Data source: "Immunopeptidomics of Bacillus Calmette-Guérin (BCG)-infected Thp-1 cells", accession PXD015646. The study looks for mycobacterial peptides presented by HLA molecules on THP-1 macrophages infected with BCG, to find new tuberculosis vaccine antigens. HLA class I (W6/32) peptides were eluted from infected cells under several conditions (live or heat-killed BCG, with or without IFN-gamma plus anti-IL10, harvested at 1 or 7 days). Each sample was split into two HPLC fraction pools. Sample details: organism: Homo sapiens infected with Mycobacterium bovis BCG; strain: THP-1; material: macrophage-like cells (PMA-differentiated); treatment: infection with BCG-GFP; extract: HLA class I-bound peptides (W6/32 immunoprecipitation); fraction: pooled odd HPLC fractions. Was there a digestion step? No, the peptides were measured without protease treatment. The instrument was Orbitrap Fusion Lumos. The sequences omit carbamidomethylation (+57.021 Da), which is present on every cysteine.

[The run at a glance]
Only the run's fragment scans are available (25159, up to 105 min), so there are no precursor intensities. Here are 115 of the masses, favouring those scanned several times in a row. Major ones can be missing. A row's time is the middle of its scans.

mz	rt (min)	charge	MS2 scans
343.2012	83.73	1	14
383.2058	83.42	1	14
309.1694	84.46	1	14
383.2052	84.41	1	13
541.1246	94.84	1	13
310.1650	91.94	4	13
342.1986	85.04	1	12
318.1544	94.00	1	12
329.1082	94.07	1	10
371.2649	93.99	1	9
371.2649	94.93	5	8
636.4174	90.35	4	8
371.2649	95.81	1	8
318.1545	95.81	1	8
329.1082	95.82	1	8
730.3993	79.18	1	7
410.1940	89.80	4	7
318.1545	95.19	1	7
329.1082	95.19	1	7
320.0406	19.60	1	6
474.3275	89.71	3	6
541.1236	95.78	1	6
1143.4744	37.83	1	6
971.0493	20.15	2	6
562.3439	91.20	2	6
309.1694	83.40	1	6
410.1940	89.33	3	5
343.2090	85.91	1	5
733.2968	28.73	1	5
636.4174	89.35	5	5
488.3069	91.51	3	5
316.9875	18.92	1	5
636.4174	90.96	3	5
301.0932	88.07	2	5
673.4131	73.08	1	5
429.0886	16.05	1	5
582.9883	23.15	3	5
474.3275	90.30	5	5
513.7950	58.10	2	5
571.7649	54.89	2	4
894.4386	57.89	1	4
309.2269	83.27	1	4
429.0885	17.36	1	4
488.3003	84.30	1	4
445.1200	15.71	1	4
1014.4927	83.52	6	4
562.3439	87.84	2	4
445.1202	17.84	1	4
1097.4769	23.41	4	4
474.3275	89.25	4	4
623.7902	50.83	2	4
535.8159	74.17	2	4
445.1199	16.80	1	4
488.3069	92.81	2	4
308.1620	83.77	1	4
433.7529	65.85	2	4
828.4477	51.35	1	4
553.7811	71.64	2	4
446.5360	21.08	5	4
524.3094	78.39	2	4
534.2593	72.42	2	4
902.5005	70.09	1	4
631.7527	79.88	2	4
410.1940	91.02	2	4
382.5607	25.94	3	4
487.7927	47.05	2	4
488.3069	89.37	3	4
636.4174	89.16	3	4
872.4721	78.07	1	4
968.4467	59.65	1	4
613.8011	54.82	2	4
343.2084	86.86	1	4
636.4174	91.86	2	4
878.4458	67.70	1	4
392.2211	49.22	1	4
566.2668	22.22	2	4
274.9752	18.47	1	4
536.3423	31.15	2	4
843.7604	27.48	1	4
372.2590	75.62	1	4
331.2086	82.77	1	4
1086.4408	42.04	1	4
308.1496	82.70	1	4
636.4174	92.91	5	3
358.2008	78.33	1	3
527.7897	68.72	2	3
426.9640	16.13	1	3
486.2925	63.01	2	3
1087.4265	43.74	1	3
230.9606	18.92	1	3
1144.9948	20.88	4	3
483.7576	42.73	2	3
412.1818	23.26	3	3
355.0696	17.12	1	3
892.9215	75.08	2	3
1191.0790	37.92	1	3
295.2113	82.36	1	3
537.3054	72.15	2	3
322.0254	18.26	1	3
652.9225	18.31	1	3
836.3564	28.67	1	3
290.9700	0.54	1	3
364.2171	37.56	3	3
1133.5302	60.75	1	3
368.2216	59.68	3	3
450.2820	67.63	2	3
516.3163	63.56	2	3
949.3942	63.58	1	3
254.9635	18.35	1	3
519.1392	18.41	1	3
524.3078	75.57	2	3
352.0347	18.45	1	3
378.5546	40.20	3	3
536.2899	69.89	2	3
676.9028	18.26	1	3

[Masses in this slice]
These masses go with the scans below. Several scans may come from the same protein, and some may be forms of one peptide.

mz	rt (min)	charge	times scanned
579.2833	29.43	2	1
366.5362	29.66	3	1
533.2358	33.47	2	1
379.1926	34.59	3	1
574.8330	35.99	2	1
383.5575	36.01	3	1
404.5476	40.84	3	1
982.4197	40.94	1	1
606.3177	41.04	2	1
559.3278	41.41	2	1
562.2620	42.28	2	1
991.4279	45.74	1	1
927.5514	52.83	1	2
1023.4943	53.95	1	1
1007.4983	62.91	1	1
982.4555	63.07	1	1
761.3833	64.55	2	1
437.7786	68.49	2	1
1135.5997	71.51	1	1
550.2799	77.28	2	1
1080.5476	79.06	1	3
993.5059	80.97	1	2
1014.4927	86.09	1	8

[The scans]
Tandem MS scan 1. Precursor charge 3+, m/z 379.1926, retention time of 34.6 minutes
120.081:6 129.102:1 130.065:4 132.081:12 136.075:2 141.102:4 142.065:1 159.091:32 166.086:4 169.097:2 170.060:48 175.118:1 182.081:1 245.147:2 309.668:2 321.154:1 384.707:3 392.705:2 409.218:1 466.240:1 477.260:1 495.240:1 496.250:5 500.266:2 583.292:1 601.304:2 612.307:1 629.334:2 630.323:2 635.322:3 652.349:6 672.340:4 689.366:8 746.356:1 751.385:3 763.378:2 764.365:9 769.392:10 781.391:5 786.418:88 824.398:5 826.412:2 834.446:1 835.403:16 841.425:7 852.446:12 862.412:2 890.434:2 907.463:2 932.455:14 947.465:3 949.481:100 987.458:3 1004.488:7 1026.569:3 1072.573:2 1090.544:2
Explained peaks: 136.075: Y immonium; 141.102: internal PA-CO; 159.091: W immonium; 169.097: internal PA; 182.081: y1; 321.154: y2-NH3; 409.218: y3; 466.240: y8-H2O²⁺; 496.250: y4; 612.307: internal PAERSA; 635.322: y5-NH3; 652.349: y5; 763.378: y6-H2O; 764.365: y6-NH3; 781.391: y6; 835.403: y7-NH3; 932.455: y8-NH3; 949.481: y8
Shortlist:
1. WPAERSARY: 99%

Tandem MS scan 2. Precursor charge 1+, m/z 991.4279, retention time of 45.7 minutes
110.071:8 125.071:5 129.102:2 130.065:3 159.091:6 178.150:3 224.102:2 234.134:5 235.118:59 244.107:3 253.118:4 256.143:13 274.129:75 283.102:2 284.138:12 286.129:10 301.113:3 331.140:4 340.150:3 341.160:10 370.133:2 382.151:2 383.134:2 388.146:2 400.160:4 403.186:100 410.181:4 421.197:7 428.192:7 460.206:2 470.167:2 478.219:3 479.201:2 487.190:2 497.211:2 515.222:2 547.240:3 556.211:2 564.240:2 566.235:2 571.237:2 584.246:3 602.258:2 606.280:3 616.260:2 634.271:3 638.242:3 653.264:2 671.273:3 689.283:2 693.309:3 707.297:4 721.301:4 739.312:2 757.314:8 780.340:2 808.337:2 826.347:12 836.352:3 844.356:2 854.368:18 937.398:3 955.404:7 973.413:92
Explained peaks: 110.071: H immonium; 159.091: W immonium; 235.118: b2; 244.107: internal WG; 253.118: y2; 256.143: internal PW-CO; 284.138: internal PW; 331.140: internal WGS; 340.150: y3; 341.160: internal PWG; 421.197: b3; 428.192: internal PWGS; 460.206: b4-H2O; 478.219: b4; 515.222: internal PWGSS; 547.240: b5-H2O; 571.237: y6; 602.258: internal PWGSSS; 634.271: b6-H2O; 721.301: b7-H2O; 739.312: b7; 757.314: y7; 808.337: b8-H2O; 826.347: b8; 836.352: y8-H2O; 854.368: y8; 973.413: prec-H2O
Shortlist:
1. HPWGSSSSF: 99%

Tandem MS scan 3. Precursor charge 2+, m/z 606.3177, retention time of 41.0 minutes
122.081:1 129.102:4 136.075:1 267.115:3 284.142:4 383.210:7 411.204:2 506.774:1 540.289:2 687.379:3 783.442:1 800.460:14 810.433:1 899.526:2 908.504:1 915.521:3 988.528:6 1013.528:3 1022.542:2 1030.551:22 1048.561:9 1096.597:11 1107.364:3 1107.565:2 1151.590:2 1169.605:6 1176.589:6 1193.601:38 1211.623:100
Explained peaks: 136.075: Y immonium; 506.774: b8-H2O²⁺; 540.289: y8-NH3²⁺; 1013.528: b8-NH3; 1030.551: b8; 1096.597: y8; 1211.623: prec
Shortlist:
1. DLRREFGRY: 90%

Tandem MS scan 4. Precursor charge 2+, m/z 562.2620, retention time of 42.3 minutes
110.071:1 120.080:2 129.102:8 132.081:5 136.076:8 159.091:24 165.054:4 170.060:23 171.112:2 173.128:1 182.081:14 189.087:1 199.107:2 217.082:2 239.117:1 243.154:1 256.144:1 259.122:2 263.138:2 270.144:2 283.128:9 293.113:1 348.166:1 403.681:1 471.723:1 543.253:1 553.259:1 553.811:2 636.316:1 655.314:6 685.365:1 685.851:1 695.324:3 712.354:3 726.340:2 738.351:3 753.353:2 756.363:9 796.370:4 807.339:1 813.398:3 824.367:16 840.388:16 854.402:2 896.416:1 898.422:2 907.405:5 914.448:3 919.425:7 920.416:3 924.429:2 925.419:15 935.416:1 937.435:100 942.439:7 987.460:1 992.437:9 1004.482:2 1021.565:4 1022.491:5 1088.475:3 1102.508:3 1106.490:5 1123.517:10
Explained peaks: 136.076: Y immonium; 159.091: W immonium; 182.081: y1; 256.144: a2; 283.128: y2; 348.166: b6-NH3²⁺; 471.723: b8²⁺; 553.259: prec-H2O²⁺; 655.314: internal PNRGTE; 695.324: b6-NH3; 712.354: b6; 726.340: y6; 824.367: b7-NH3; 840.388: y7; 914.448: a8; 919.425: y8-H2O; 920.416: y8-NH3; 924.429: b8-H2O; 925.419: b8-NH3; 937.435: y8; 942.439: b8; 1123.517: prec
Shortlist:
1. WPNRGTETY: 99%

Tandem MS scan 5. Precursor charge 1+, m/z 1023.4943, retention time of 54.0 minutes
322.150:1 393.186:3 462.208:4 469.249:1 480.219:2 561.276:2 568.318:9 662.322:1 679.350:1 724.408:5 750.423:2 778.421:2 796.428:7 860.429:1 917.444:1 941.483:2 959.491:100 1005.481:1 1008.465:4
Explained peaks: 393.186: b4-NH3; 480.219: b5-NH3; 679.350: b7-CH4SO; 778.421: b8-CH4SO; 959.491: prec-CH4SO; 1005.481: prec-H2O
Shortlist:
1. [-17.0265]-QARASVM[+15.9949]VY: 60%

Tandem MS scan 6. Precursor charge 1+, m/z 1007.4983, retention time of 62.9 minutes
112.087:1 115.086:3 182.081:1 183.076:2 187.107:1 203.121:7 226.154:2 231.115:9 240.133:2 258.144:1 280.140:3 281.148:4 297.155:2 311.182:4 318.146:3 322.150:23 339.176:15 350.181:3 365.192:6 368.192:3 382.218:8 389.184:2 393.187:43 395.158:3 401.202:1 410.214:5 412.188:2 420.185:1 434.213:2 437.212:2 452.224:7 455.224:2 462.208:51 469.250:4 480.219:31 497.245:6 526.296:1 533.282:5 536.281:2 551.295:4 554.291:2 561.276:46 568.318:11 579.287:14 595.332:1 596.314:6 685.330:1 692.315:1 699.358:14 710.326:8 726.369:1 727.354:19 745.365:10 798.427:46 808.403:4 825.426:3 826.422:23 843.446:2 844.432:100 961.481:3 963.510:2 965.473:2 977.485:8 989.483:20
Explained peaks: 112.087: R-NH3 immonium; 182.081: y1; 183.076: b2; 240.133: internal ASV-H2O; 258.144: internal ASV; 281.148: y2; 311.182: a3; 318.146: internal SVM; 339.176: b3; 382.218: a4; 389.184: internal ASVM; 393.187: b4-NH3; 410.214: b4; 412.188: y3; 469.250: a5; 480.219: b5-NH3; 497.245: b5; 568.318: a6; 579.287: b6-NH3; 596.314: b6; 699.358: a7; 710.326: b7-NH3; 727.354: b7; 798.427: a8; 808.403: b8-H2O; 825.426: y7; 826.422: b8; 989.483: prec-H2O
Shortlist:
1. [-17.0265]-QARASVMVY: 99%

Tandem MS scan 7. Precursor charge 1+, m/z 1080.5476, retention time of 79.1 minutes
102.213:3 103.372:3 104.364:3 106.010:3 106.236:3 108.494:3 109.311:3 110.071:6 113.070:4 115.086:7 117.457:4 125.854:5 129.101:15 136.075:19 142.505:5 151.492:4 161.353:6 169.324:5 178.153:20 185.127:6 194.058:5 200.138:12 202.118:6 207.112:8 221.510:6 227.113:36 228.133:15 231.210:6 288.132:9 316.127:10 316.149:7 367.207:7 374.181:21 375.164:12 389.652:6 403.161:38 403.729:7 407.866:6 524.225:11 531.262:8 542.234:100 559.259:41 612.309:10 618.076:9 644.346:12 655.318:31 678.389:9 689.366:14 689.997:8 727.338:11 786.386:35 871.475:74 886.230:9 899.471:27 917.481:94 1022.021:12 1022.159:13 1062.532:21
Explained peaks: 136.075: Y immonium; 288.132: a3; 316.127: b3; 375.164: a4; 403.161: b4; 531.262: a5; 542.234: b5-NH3; 559.259: b5; 655.318: b6-NH3; 678.389: y5; 786.386: b7; 871.475: a8; 899.471: b8; 1062.532: prec-H2O
Shortlist:
1. [-17.0265]-QGFSRINIY: 98%

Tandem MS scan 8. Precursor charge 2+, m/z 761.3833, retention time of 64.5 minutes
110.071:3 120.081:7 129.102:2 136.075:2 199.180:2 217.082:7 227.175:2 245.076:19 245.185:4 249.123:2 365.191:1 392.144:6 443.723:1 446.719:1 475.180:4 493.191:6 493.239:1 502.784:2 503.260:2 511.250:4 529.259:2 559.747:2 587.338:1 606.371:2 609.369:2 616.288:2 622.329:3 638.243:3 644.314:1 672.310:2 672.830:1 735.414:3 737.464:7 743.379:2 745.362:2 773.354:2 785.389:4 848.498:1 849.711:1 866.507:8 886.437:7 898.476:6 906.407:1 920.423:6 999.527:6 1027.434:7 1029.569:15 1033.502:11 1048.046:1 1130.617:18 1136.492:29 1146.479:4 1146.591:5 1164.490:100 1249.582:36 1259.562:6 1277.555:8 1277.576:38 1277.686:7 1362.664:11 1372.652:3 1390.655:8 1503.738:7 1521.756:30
Explained peaks: 110.071: H immonium; 120.081: F immonium; 136.075: Y immonium; 217.082: a2; 227.175: y2-H2O; 245.076: b2; 245.185: y2; 249.123: internal FT; 365.191: internal GGHL; 392.144: b3; 475.180: b4-H2O; 493.191: b4; 609.369: y6; 638.243: b5-H2O; 737.464: y7; 848.498: y8-H2O; 866.507: y8; 1027.434: b9; 1029.569: y9; 1130.617: y10; 1136.492: a10; 1146.479: b10-H2O; 1164.490: b10; 1249.582: a11; 1259.562: b11-H2O; 1277.576: b11; 1277.686: y11; 1362.664: a12; 1372.652: b12-H2O; 1390.655: b12; 1521.756: prec
Shortlist:
1. DEFTYEKGGHLIL: 99%

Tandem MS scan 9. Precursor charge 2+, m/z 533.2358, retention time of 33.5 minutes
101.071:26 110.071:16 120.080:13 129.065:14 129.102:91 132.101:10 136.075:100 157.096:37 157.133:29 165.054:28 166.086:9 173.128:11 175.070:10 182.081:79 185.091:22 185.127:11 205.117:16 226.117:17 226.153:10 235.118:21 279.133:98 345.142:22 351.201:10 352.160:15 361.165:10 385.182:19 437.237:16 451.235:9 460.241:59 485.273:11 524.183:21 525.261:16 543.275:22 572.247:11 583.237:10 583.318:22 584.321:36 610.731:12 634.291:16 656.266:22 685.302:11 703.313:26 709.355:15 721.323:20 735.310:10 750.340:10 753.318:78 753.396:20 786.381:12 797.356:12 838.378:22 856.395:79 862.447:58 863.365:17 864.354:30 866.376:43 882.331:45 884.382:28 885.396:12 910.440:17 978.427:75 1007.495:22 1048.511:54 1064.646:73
Explained peaks: 101.071: Q immonium; 110.071: H immonium; 136.075: Y immonium; 157.096: a2; 182.081: y1; 185.091: b2; 345.142: y2; 352.160: b7-H2O²⁺; 361.165: b7²⁺; 572.247: internal PHSSY; 634.291: b6; 656.266: y5; 703.313: b7-H2O; 721.323: b7; 735.310: y6-H2O; 753.318: y6; 856.395: a8; 863.365: y7-H2O; 864.354: y7-NH3; 866.376: b8-H2O; 884.382: b8; 978.427: y8
Shortlist:
1. SPQPHSSYY: 99%

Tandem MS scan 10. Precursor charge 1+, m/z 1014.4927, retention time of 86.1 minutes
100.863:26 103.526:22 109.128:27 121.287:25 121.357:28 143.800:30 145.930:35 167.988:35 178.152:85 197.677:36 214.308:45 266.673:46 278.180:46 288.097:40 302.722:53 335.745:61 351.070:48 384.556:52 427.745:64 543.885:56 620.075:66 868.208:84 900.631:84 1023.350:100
Explained peaks: none
Shortlist: unassigned

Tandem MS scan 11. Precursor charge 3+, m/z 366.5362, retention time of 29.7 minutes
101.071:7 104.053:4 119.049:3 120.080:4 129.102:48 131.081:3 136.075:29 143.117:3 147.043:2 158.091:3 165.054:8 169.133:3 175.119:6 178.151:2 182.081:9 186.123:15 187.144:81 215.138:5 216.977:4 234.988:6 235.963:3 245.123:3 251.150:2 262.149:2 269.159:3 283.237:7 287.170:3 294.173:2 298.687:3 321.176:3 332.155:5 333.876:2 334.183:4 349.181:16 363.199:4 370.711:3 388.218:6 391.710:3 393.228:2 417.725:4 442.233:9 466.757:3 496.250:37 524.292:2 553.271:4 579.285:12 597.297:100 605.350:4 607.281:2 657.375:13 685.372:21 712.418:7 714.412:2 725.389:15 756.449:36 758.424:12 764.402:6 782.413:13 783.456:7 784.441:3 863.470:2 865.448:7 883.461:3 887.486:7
Explained peaks: 120.080: F immonium; 158.091: y1-NH3; 175.119: y1; 186.123: internal GK; 187.144: a2; 215.138: b2; 245.123: y2-NH3; 262.149: y2; 269.159: internal TGK-H2O; 287.170: internal TGK; 332.155: y3-NH3; 349.181: y3; 363.199: y6²⁺; 388.218: internal TGKT; 391.710: y7²⁺; 442.233: y8²⁺; 496.250: y4; 579.285: y5-H2O; 597.297: y5; 725.389: y6; 764.402: y7-H2O; 782.413: y7; 865.448: y8-H2O; 883.461: y8
Shortlist:
1. TITGKTFSSR: 99%

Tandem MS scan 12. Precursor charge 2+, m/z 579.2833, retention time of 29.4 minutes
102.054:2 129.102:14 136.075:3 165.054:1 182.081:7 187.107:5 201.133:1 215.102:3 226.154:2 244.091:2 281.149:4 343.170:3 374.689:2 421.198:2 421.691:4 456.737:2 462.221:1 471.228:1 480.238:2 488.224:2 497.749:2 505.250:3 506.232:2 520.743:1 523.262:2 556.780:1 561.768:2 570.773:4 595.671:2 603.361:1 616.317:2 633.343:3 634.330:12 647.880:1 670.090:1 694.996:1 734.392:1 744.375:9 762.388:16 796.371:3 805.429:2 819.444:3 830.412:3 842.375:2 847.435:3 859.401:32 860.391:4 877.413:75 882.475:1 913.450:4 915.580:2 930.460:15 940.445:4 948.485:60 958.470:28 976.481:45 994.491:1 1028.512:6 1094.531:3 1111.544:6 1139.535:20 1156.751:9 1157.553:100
Explained peaks: 102.054: a1; 136.075: Y immonium; 182.081: y1; 187.107: internal DV-CO; 215.102: internal DV; 244.091: internal QD; 281.149: y2; 343.170: b3; 488.224: b4-H2O; 506.232: b4; 570.773: prec-NH3²⁺; 616.317: b5-H2O; 634.330: b5; 734.392: a6; 744.375: b6-H2O; 762.388: b6; 859.401: b7-H2O; 860.391: b7-NH3; 877.413: b7; 948.485: a8; 958.470: b8-H2O; 976.481: b8; 1028.512: y8; 1157.553: prec
Shortlist:
1. EGRYKQDVY: 99%

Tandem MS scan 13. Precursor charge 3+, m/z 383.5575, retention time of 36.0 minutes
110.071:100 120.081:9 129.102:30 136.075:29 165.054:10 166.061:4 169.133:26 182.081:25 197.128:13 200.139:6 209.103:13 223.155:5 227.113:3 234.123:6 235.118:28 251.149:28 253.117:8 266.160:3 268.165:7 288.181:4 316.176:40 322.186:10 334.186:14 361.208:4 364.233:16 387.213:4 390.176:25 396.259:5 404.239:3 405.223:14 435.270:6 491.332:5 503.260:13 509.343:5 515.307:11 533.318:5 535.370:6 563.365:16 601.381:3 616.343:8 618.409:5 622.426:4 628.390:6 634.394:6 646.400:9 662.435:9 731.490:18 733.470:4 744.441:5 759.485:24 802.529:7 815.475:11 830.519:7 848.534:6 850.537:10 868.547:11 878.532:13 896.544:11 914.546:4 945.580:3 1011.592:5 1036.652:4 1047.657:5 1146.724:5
Explained peaks: 110.071: H immonium; 136.075: Y immonium; 169.133: internal PV-CO; 182.081: y1; 197.128: internal PV; 200.139: internal AK; 209.103: internal HA; 223.155: internal LH-CO; 235.118: b2; 251.149: internal LH; 253.117: y2; 268.165: internal PVA; 316.176: b3-H2O; 322.186: internal LHA; 334.186: b3; 364.233: internal ILH; 387.213: b4-H2O; 390.176: y3; 396.259: internal PVAK; 405.223: b4; 435.270: internal ILHA; 503.260: y4; 509.343: internal PVAKI; 515.307: b5-H2O; 533.318: b5; 616.343: y5; 618.409: a6; 622.426: internal PVAKIL; 628.390: b6-H2O; 646.400: b6; 731.490: a7; 744.441: y6; 759.485: b7; 815.475: y7; 868.547: a8; 878.532: b8-H2O; 896.544: b8; 914.546: y8; 1011.592: y9
Shortlist:
1. HPVAKILHAY: 99%

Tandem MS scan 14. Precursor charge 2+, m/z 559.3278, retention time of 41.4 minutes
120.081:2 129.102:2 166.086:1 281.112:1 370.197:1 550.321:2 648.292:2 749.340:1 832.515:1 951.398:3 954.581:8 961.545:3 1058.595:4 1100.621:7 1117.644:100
Explained peaks: 550.321: prec-H2O²⁺; 832.515: b7-NH3; 961.545: y8; 1117.644: prec
Shortlist:
1. RPLRNLVSY: 60%

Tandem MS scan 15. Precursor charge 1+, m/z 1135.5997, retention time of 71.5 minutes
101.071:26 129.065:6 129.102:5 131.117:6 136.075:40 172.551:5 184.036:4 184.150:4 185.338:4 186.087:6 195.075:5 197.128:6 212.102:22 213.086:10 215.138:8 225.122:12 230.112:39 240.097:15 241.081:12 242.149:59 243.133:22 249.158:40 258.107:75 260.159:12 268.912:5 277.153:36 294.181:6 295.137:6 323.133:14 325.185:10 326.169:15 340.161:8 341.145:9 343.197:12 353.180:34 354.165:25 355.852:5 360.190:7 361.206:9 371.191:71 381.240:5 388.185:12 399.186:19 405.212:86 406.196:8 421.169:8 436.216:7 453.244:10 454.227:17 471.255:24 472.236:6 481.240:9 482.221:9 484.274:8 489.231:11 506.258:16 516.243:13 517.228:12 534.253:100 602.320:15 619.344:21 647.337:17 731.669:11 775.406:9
Explained peaks: 101.071: Q immonium; 136.075: Y immonium; 242.149: y2-H2O; 249.158: a2; 260.159: y2; 277.153: b2; 343.197: y3-H2O; 353.180: internal LQE-H2O; 361.206: y3; 371.191: internal LQE; 405.212: b3; 471.255: y4-H2O; 472.236: y4-NH3; 484.274: internal LQEI; 506.258: a4; 516.243: b4-H2O; 517.228: b4-NH3; 534.253: b4; 619.344: a5; 647.337: b5
Shortlist:
1. YLQEIQTQL: 95%

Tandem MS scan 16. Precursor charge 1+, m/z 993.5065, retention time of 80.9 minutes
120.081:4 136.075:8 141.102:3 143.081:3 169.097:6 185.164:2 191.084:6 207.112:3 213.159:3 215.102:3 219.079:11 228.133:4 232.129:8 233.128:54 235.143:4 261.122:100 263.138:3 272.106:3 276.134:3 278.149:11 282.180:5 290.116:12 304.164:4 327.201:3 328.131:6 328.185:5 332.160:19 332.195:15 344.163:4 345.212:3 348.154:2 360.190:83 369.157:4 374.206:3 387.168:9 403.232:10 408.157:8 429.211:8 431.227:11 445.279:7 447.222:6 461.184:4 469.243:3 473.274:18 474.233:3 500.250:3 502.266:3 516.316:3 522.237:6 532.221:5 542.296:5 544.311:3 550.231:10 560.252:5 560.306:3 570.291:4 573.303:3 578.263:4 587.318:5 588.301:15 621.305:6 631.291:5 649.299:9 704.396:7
Explained peaks: 136.075: Y immonium; 191.084: a2; 219.079: b2; 232.129: y2; 290.116: b3; 327.201: y3-H2O; 345.212: y3; 369.157: b4-H2O; 387.168: b4; 522.237: a5; 532.221: b5-H2O; 550.231: b5; 621.305: a6; 631.291: b6-H2O; 649.299: b6; 704.396: y6
Shortlist:
1. SMAPYVLNV: 99%

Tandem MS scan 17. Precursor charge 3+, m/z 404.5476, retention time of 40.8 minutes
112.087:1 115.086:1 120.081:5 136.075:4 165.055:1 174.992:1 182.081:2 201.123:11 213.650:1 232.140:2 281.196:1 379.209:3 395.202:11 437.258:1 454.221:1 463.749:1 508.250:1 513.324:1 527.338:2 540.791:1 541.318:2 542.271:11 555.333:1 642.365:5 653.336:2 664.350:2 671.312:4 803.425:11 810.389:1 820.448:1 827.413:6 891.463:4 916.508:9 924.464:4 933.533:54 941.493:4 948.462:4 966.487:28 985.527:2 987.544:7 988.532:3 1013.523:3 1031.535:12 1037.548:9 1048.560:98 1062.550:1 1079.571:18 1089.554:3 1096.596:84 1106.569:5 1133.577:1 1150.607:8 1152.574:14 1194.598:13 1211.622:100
Explained peaks: 112.087: R-NH3 immonium; 120.081: F immonium; 136.075: Y immonium; 182.081: y1; 201.123: a2; 395.202: y3; 513.324: a4; 541.318: b4; 542.271: y4; 555.333: internal LRRE; 653.336: b5-NH3; 671.312: y5; 810.389: y6-NH3; 827.413: y6; 966.487: y7-NH3; 1013.523: b8-NH3; 1079.571: y8-NH3; 1096.596: y8; 1211.622: prec
Shortlist:
1. DLRREFGRY: 99%

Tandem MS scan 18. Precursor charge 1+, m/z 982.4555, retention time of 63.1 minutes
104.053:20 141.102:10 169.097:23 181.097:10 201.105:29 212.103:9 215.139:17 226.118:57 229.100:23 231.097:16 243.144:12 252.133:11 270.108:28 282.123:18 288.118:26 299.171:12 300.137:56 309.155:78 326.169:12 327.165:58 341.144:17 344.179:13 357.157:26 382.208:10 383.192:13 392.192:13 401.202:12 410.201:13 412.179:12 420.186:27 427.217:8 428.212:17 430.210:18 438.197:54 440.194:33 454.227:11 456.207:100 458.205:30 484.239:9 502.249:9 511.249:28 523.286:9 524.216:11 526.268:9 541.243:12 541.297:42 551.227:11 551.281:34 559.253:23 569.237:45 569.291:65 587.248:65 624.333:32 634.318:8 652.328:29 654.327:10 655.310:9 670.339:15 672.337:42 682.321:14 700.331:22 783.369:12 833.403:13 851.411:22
Explained peaks: 104.053: M immonium; 201.105: a2; 226.118: internal PAG; 229.100: b2; 270.108: internal GTE-H2O; 288.118: internal GTE; 300.137: b3; 326.169: internal TEL-H2O; 327.165: internal PAGT; 344.179: internal TEL; 357.157: b4; 401.202: internal GTEL; 430.210: a5; 440.194: b5-H2O; 456.207: internal PAGTE; 458.205: b5; 559.253: a6; 569.237: b6-H2O; 569.291: internal PAGTEL; 587.248: b6; 672.337: a7; 682.321: b7-H2O; 700.331: b7; 783.369: b8-H2O; 833.403: y8-H2O; 851.411: y8
Shortlist:
1. MPAGTELTY: 99%

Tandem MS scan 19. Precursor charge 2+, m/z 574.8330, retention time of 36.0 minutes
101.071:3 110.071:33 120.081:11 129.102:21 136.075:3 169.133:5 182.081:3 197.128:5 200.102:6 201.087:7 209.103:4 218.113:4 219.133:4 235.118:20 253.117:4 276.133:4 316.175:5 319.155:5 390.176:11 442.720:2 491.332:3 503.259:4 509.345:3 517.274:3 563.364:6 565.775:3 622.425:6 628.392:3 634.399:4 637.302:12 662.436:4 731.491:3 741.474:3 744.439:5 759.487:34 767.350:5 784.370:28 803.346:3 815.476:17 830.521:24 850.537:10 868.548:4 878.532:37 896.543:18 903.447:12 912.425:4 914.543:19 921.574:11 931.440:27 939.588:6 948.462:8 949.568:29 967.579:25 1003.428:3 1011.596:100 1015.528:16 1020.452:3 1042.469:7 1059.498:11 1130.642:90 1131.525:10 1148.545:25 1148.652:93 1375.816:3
Same neutral mass as scan 13, at another charge and at about the same time. The peaks in common include scan 13's y1, y2, y3, y4, y6, y7, y8 and y9.
Explained peaks: 110.071: H immonium; 136.075: Y immonium; 169.133: internal PV-CO; 182.081: y1; 197.128: internal PV; 209.103: internal HA; 235.118: b2; 253.117: y2; 316.175: b3-H2O; 390.176: y3; 503.259: y4; 509.345: internal PVAKI; 622.425: internal PVAKIL; 628.392: b6-H2O; 731.491: a7; 741.474: b7-H2O; 744.439: y6; 759.487: b7; 815.476: y7; 868.548: a8; 878.532: b8-H2O; 896.543: b8; 914.543: y8; 939.588: a9; 949.568: b9-H2O; 967.579: b9; 1011.596: y9; 1148.652: prec
Shortlist:
1. HPVAKILHAY: 99%

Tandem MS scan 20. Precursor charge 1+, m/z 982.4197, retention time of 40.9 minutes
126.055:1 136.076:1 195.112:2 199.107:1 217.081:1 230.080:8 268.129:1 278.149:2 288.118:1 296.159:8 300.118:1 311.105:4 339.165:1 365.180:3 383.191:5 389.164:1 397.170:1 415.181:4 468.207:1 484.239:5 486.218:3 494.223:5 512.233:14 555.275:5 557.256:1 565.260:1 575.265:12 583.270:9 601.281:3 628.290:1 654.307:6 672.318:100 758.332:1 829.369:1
Explained peaks: 136.076: Y immonium; 195.112: internal PP; 199.107: internal PT; 217.081: internal SE; 278.149: internal PPT-H2O; 288.118: internal SEA; 296.159: internal PPT; 311.105: b2; 383.191: internal PPTS; 389.164: internal TSEA; 415.181: internal PTSE; 486.218: internal PTSEA; 512.233: internal PPTSE; 557.256: y6-H2O; 575.265: y6; 583.270: internal PPTSEA; 654.307: y7-H2O; 672.318: y7; 758.332: b7-CH4SO; 829.369: b8-CH4SO
Shortlist:
1. YM[+15.9949]PPTSEAA: 90%

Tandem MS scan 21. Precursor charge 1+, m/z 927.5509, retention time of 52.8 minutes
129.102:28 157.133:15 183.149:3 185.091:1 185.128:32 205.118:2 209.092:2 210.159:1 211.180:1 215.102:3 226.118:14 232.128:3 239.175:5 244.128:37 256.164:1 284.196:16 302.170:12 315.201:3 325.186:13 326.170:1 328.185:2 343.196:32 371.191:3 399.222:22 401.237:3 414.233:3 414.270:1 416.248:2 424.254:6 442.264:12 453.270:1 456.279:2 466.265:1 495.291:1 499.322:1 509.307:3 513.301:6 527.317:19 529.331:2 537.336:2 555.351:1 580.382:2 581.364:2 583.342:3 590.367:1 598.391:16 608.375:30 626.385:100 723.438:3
Explained peaks: 157.133: a2; 185.091: internal PS; 185.128: b2; 205.118: y2; 215.102: internal VD; 244.128: internal DK; 284.196: b3; 302.170: y3; 328.185: internal IVD; 343.196: internal VDK; 399.222: b4; 401.237: y4; 442.264: internal VDKV; 456.279: internal IVDK; 499.322: a5; 509.307: b5-H2O; 527.317: b5; 529.331: y5; 598.391: a6; 608.375: b6-H2O; 626.385: b6; 723.438: b7
Shortlist:
1. AIVDKVPSV: 99%

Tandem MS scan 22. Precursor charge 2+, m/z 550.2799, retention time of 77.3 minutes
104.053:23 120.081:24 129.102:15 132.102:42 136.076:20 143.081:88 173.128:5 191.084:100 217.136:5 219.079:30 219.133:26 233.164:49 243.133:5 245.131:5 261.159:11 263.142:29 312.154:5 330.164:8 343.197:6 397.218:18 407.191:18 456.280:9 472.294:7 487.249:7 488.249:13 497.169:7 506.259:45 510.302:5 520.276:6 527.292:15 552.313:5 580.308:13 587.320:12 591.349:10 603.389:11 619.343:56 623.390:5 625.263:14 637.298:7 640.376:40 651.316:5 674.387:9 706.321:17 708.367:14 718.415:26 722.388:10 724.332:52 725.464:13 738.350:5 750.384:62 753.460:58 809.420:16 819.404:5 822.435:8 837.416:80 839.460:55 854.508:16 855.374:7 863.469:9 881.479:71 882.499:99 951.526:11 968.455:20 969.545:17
Explained peaks: 104.053: M immonium; 132.102: y1; 136.076: Y immonium; 191.084: a2; 219.079: b2; 245.131: y2-H2O; 263.142: y2; 343.197: internal DKV; 407.191: internal YDK; 456.280: internal DKVL; 472.294: internal KVLM; 497.169: b4; 506.259: internal YDKV; 603.389: y5; 625.263: b5; 706.321: b6-H2O; 718.415: y6; 724.332: b6; 809.420: a7; 819.404: b7-H2O; 837.416: b7; 863.469: y7-H2O; 881.479: y7; 968.455: b8
Shortlist:
1. SMYDKVLML: 99%
Looks chimeric with: FISEIIHQL, 2+, precursor 550.31. Ions: 261.159: b2; 397.218: y3; 510.302: y4; 623.390: y5; 839.460: y7

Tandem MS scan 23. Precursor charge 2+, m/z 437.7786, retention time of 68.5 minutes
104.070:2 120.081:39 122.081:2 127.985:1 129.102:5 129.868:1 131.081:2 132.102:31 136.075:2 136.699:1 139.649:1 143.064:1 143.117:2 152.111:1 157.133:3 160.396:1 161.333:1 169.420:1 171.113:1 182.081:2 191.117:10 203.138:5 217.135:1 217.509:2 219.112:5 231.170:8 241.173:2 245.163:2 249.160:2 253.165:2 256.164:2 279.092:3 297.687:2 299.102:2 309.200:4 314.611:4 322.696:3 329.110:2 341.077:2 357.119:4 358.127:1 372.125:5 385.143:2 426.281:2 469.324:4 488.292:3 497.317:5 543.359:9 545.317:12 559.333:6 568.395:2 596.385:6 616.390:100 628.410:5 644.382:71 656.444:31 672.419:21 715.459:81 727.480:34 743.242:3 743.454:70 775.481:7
Explained peaks: 120.081: F immonium; 132.102: y1; 191.117: a2; 219.112: b2; 231.170: y2; 256.164: internal GVV; 322.696: b6²⁺; 426.281: internal IRGV; 488.292: b4; 543.359: y5; 545.317: b5; 616.390: a6; 644.382: b6; 656.444: y6; 715.459: a7; 727.480: y7; 743.454: b7
Shortlist:
1. FAIRGVVL: 98%

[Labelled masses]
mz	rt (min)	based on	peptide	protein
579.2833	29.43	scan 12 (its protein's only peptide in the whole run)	EGRYKQDVY	AHCYL1 (or a close relative) (rests on one peptide)
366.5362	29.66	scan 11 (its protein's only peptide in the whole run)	TITGKTFSSR	ARPC2 (rests on one peptide)
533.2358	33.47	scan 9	SPQPHSSYY	KIDINS220
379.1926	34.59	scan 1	WPAERSARY	PTPRS (or a close relative)
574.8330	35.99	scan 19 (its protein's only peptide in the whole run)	HPVAKILHAY	TMEM131L (rests on one peptide)
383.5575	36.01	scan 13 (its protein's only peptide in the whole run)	HPVAKILHAY	TMEM131L (rests on one peptide)
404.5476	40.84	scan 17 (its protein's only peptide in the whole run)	DLRREFGRY	SRSF10 (or a close relative) (rests on one peptide)
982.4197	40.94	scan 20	YM[+15.9949]PPTSEAA	TAPBP
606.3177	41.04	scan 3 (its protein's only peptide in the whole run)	DLRREFGRY	SRSF10 (or a close relative) (rests on one peptide)
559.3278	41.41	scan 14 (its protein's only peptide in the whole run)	RPLRNLVSY (uncertain)	RBM15, if the peptide is right (rests on one peptide)
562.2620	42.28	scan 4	WPNRGTETY	PTPRS
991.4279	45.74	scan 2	HPWGSSSSF	EBI3
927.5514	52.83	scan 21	AIVDKVPSV	COPG1
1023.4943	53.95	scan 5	[-17.0265]-QARASVM[+15.9949]VY (uncertain)	EVL, if the peptide is right
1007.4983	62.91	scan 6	[-17.0265]-QARASVMVY	EVL
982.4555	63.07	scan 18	MPAGTELTY	ASH1L
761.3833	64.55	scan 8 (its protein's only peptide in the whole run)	DEFTYEKGGHLIL	RNF13 (rests on one peptide)
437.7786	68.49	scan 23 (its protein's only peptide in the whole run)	FAIRGVVL	MMACHC (rests on one peptide)
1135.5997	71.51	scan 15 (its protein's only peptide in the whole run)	YLQEIQTQL	SENP7 (rests on one peptide)
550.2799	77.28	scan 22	SMYDKVLML	GTF3C5
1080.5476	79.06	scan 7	[-17.0265]-QGFSRINIY	EVL
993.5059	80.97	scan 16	SMAPYVLNV	EBI3
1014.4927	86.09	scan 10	unknown	-

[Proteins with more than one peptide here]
- Scans 1 and 4: 2 peptides of Receptor-type tyrosine-protein phosphatase S (PTPRS, Q13332, Homo sapiens). These scans cover residues 1505-1513 and 1794-1802 of its 1948 residues. 1 of the peptides could also come from a close relative.
- Scans 2 and 16: 2 peptides of Interleukin-27 subunit beta (EBI3, Q14213, Homo sapiens). These scans cover residues 98-106 and 110-118 of its 229 residues.
- Scans 6 and 7: 2 peptides of Ena/VASP-like protein (EVL, Q9UI08, Homo sapiens). These scans cover residues 8-16 and 31-39 of its 416 residues. Scan 5 may belong here too.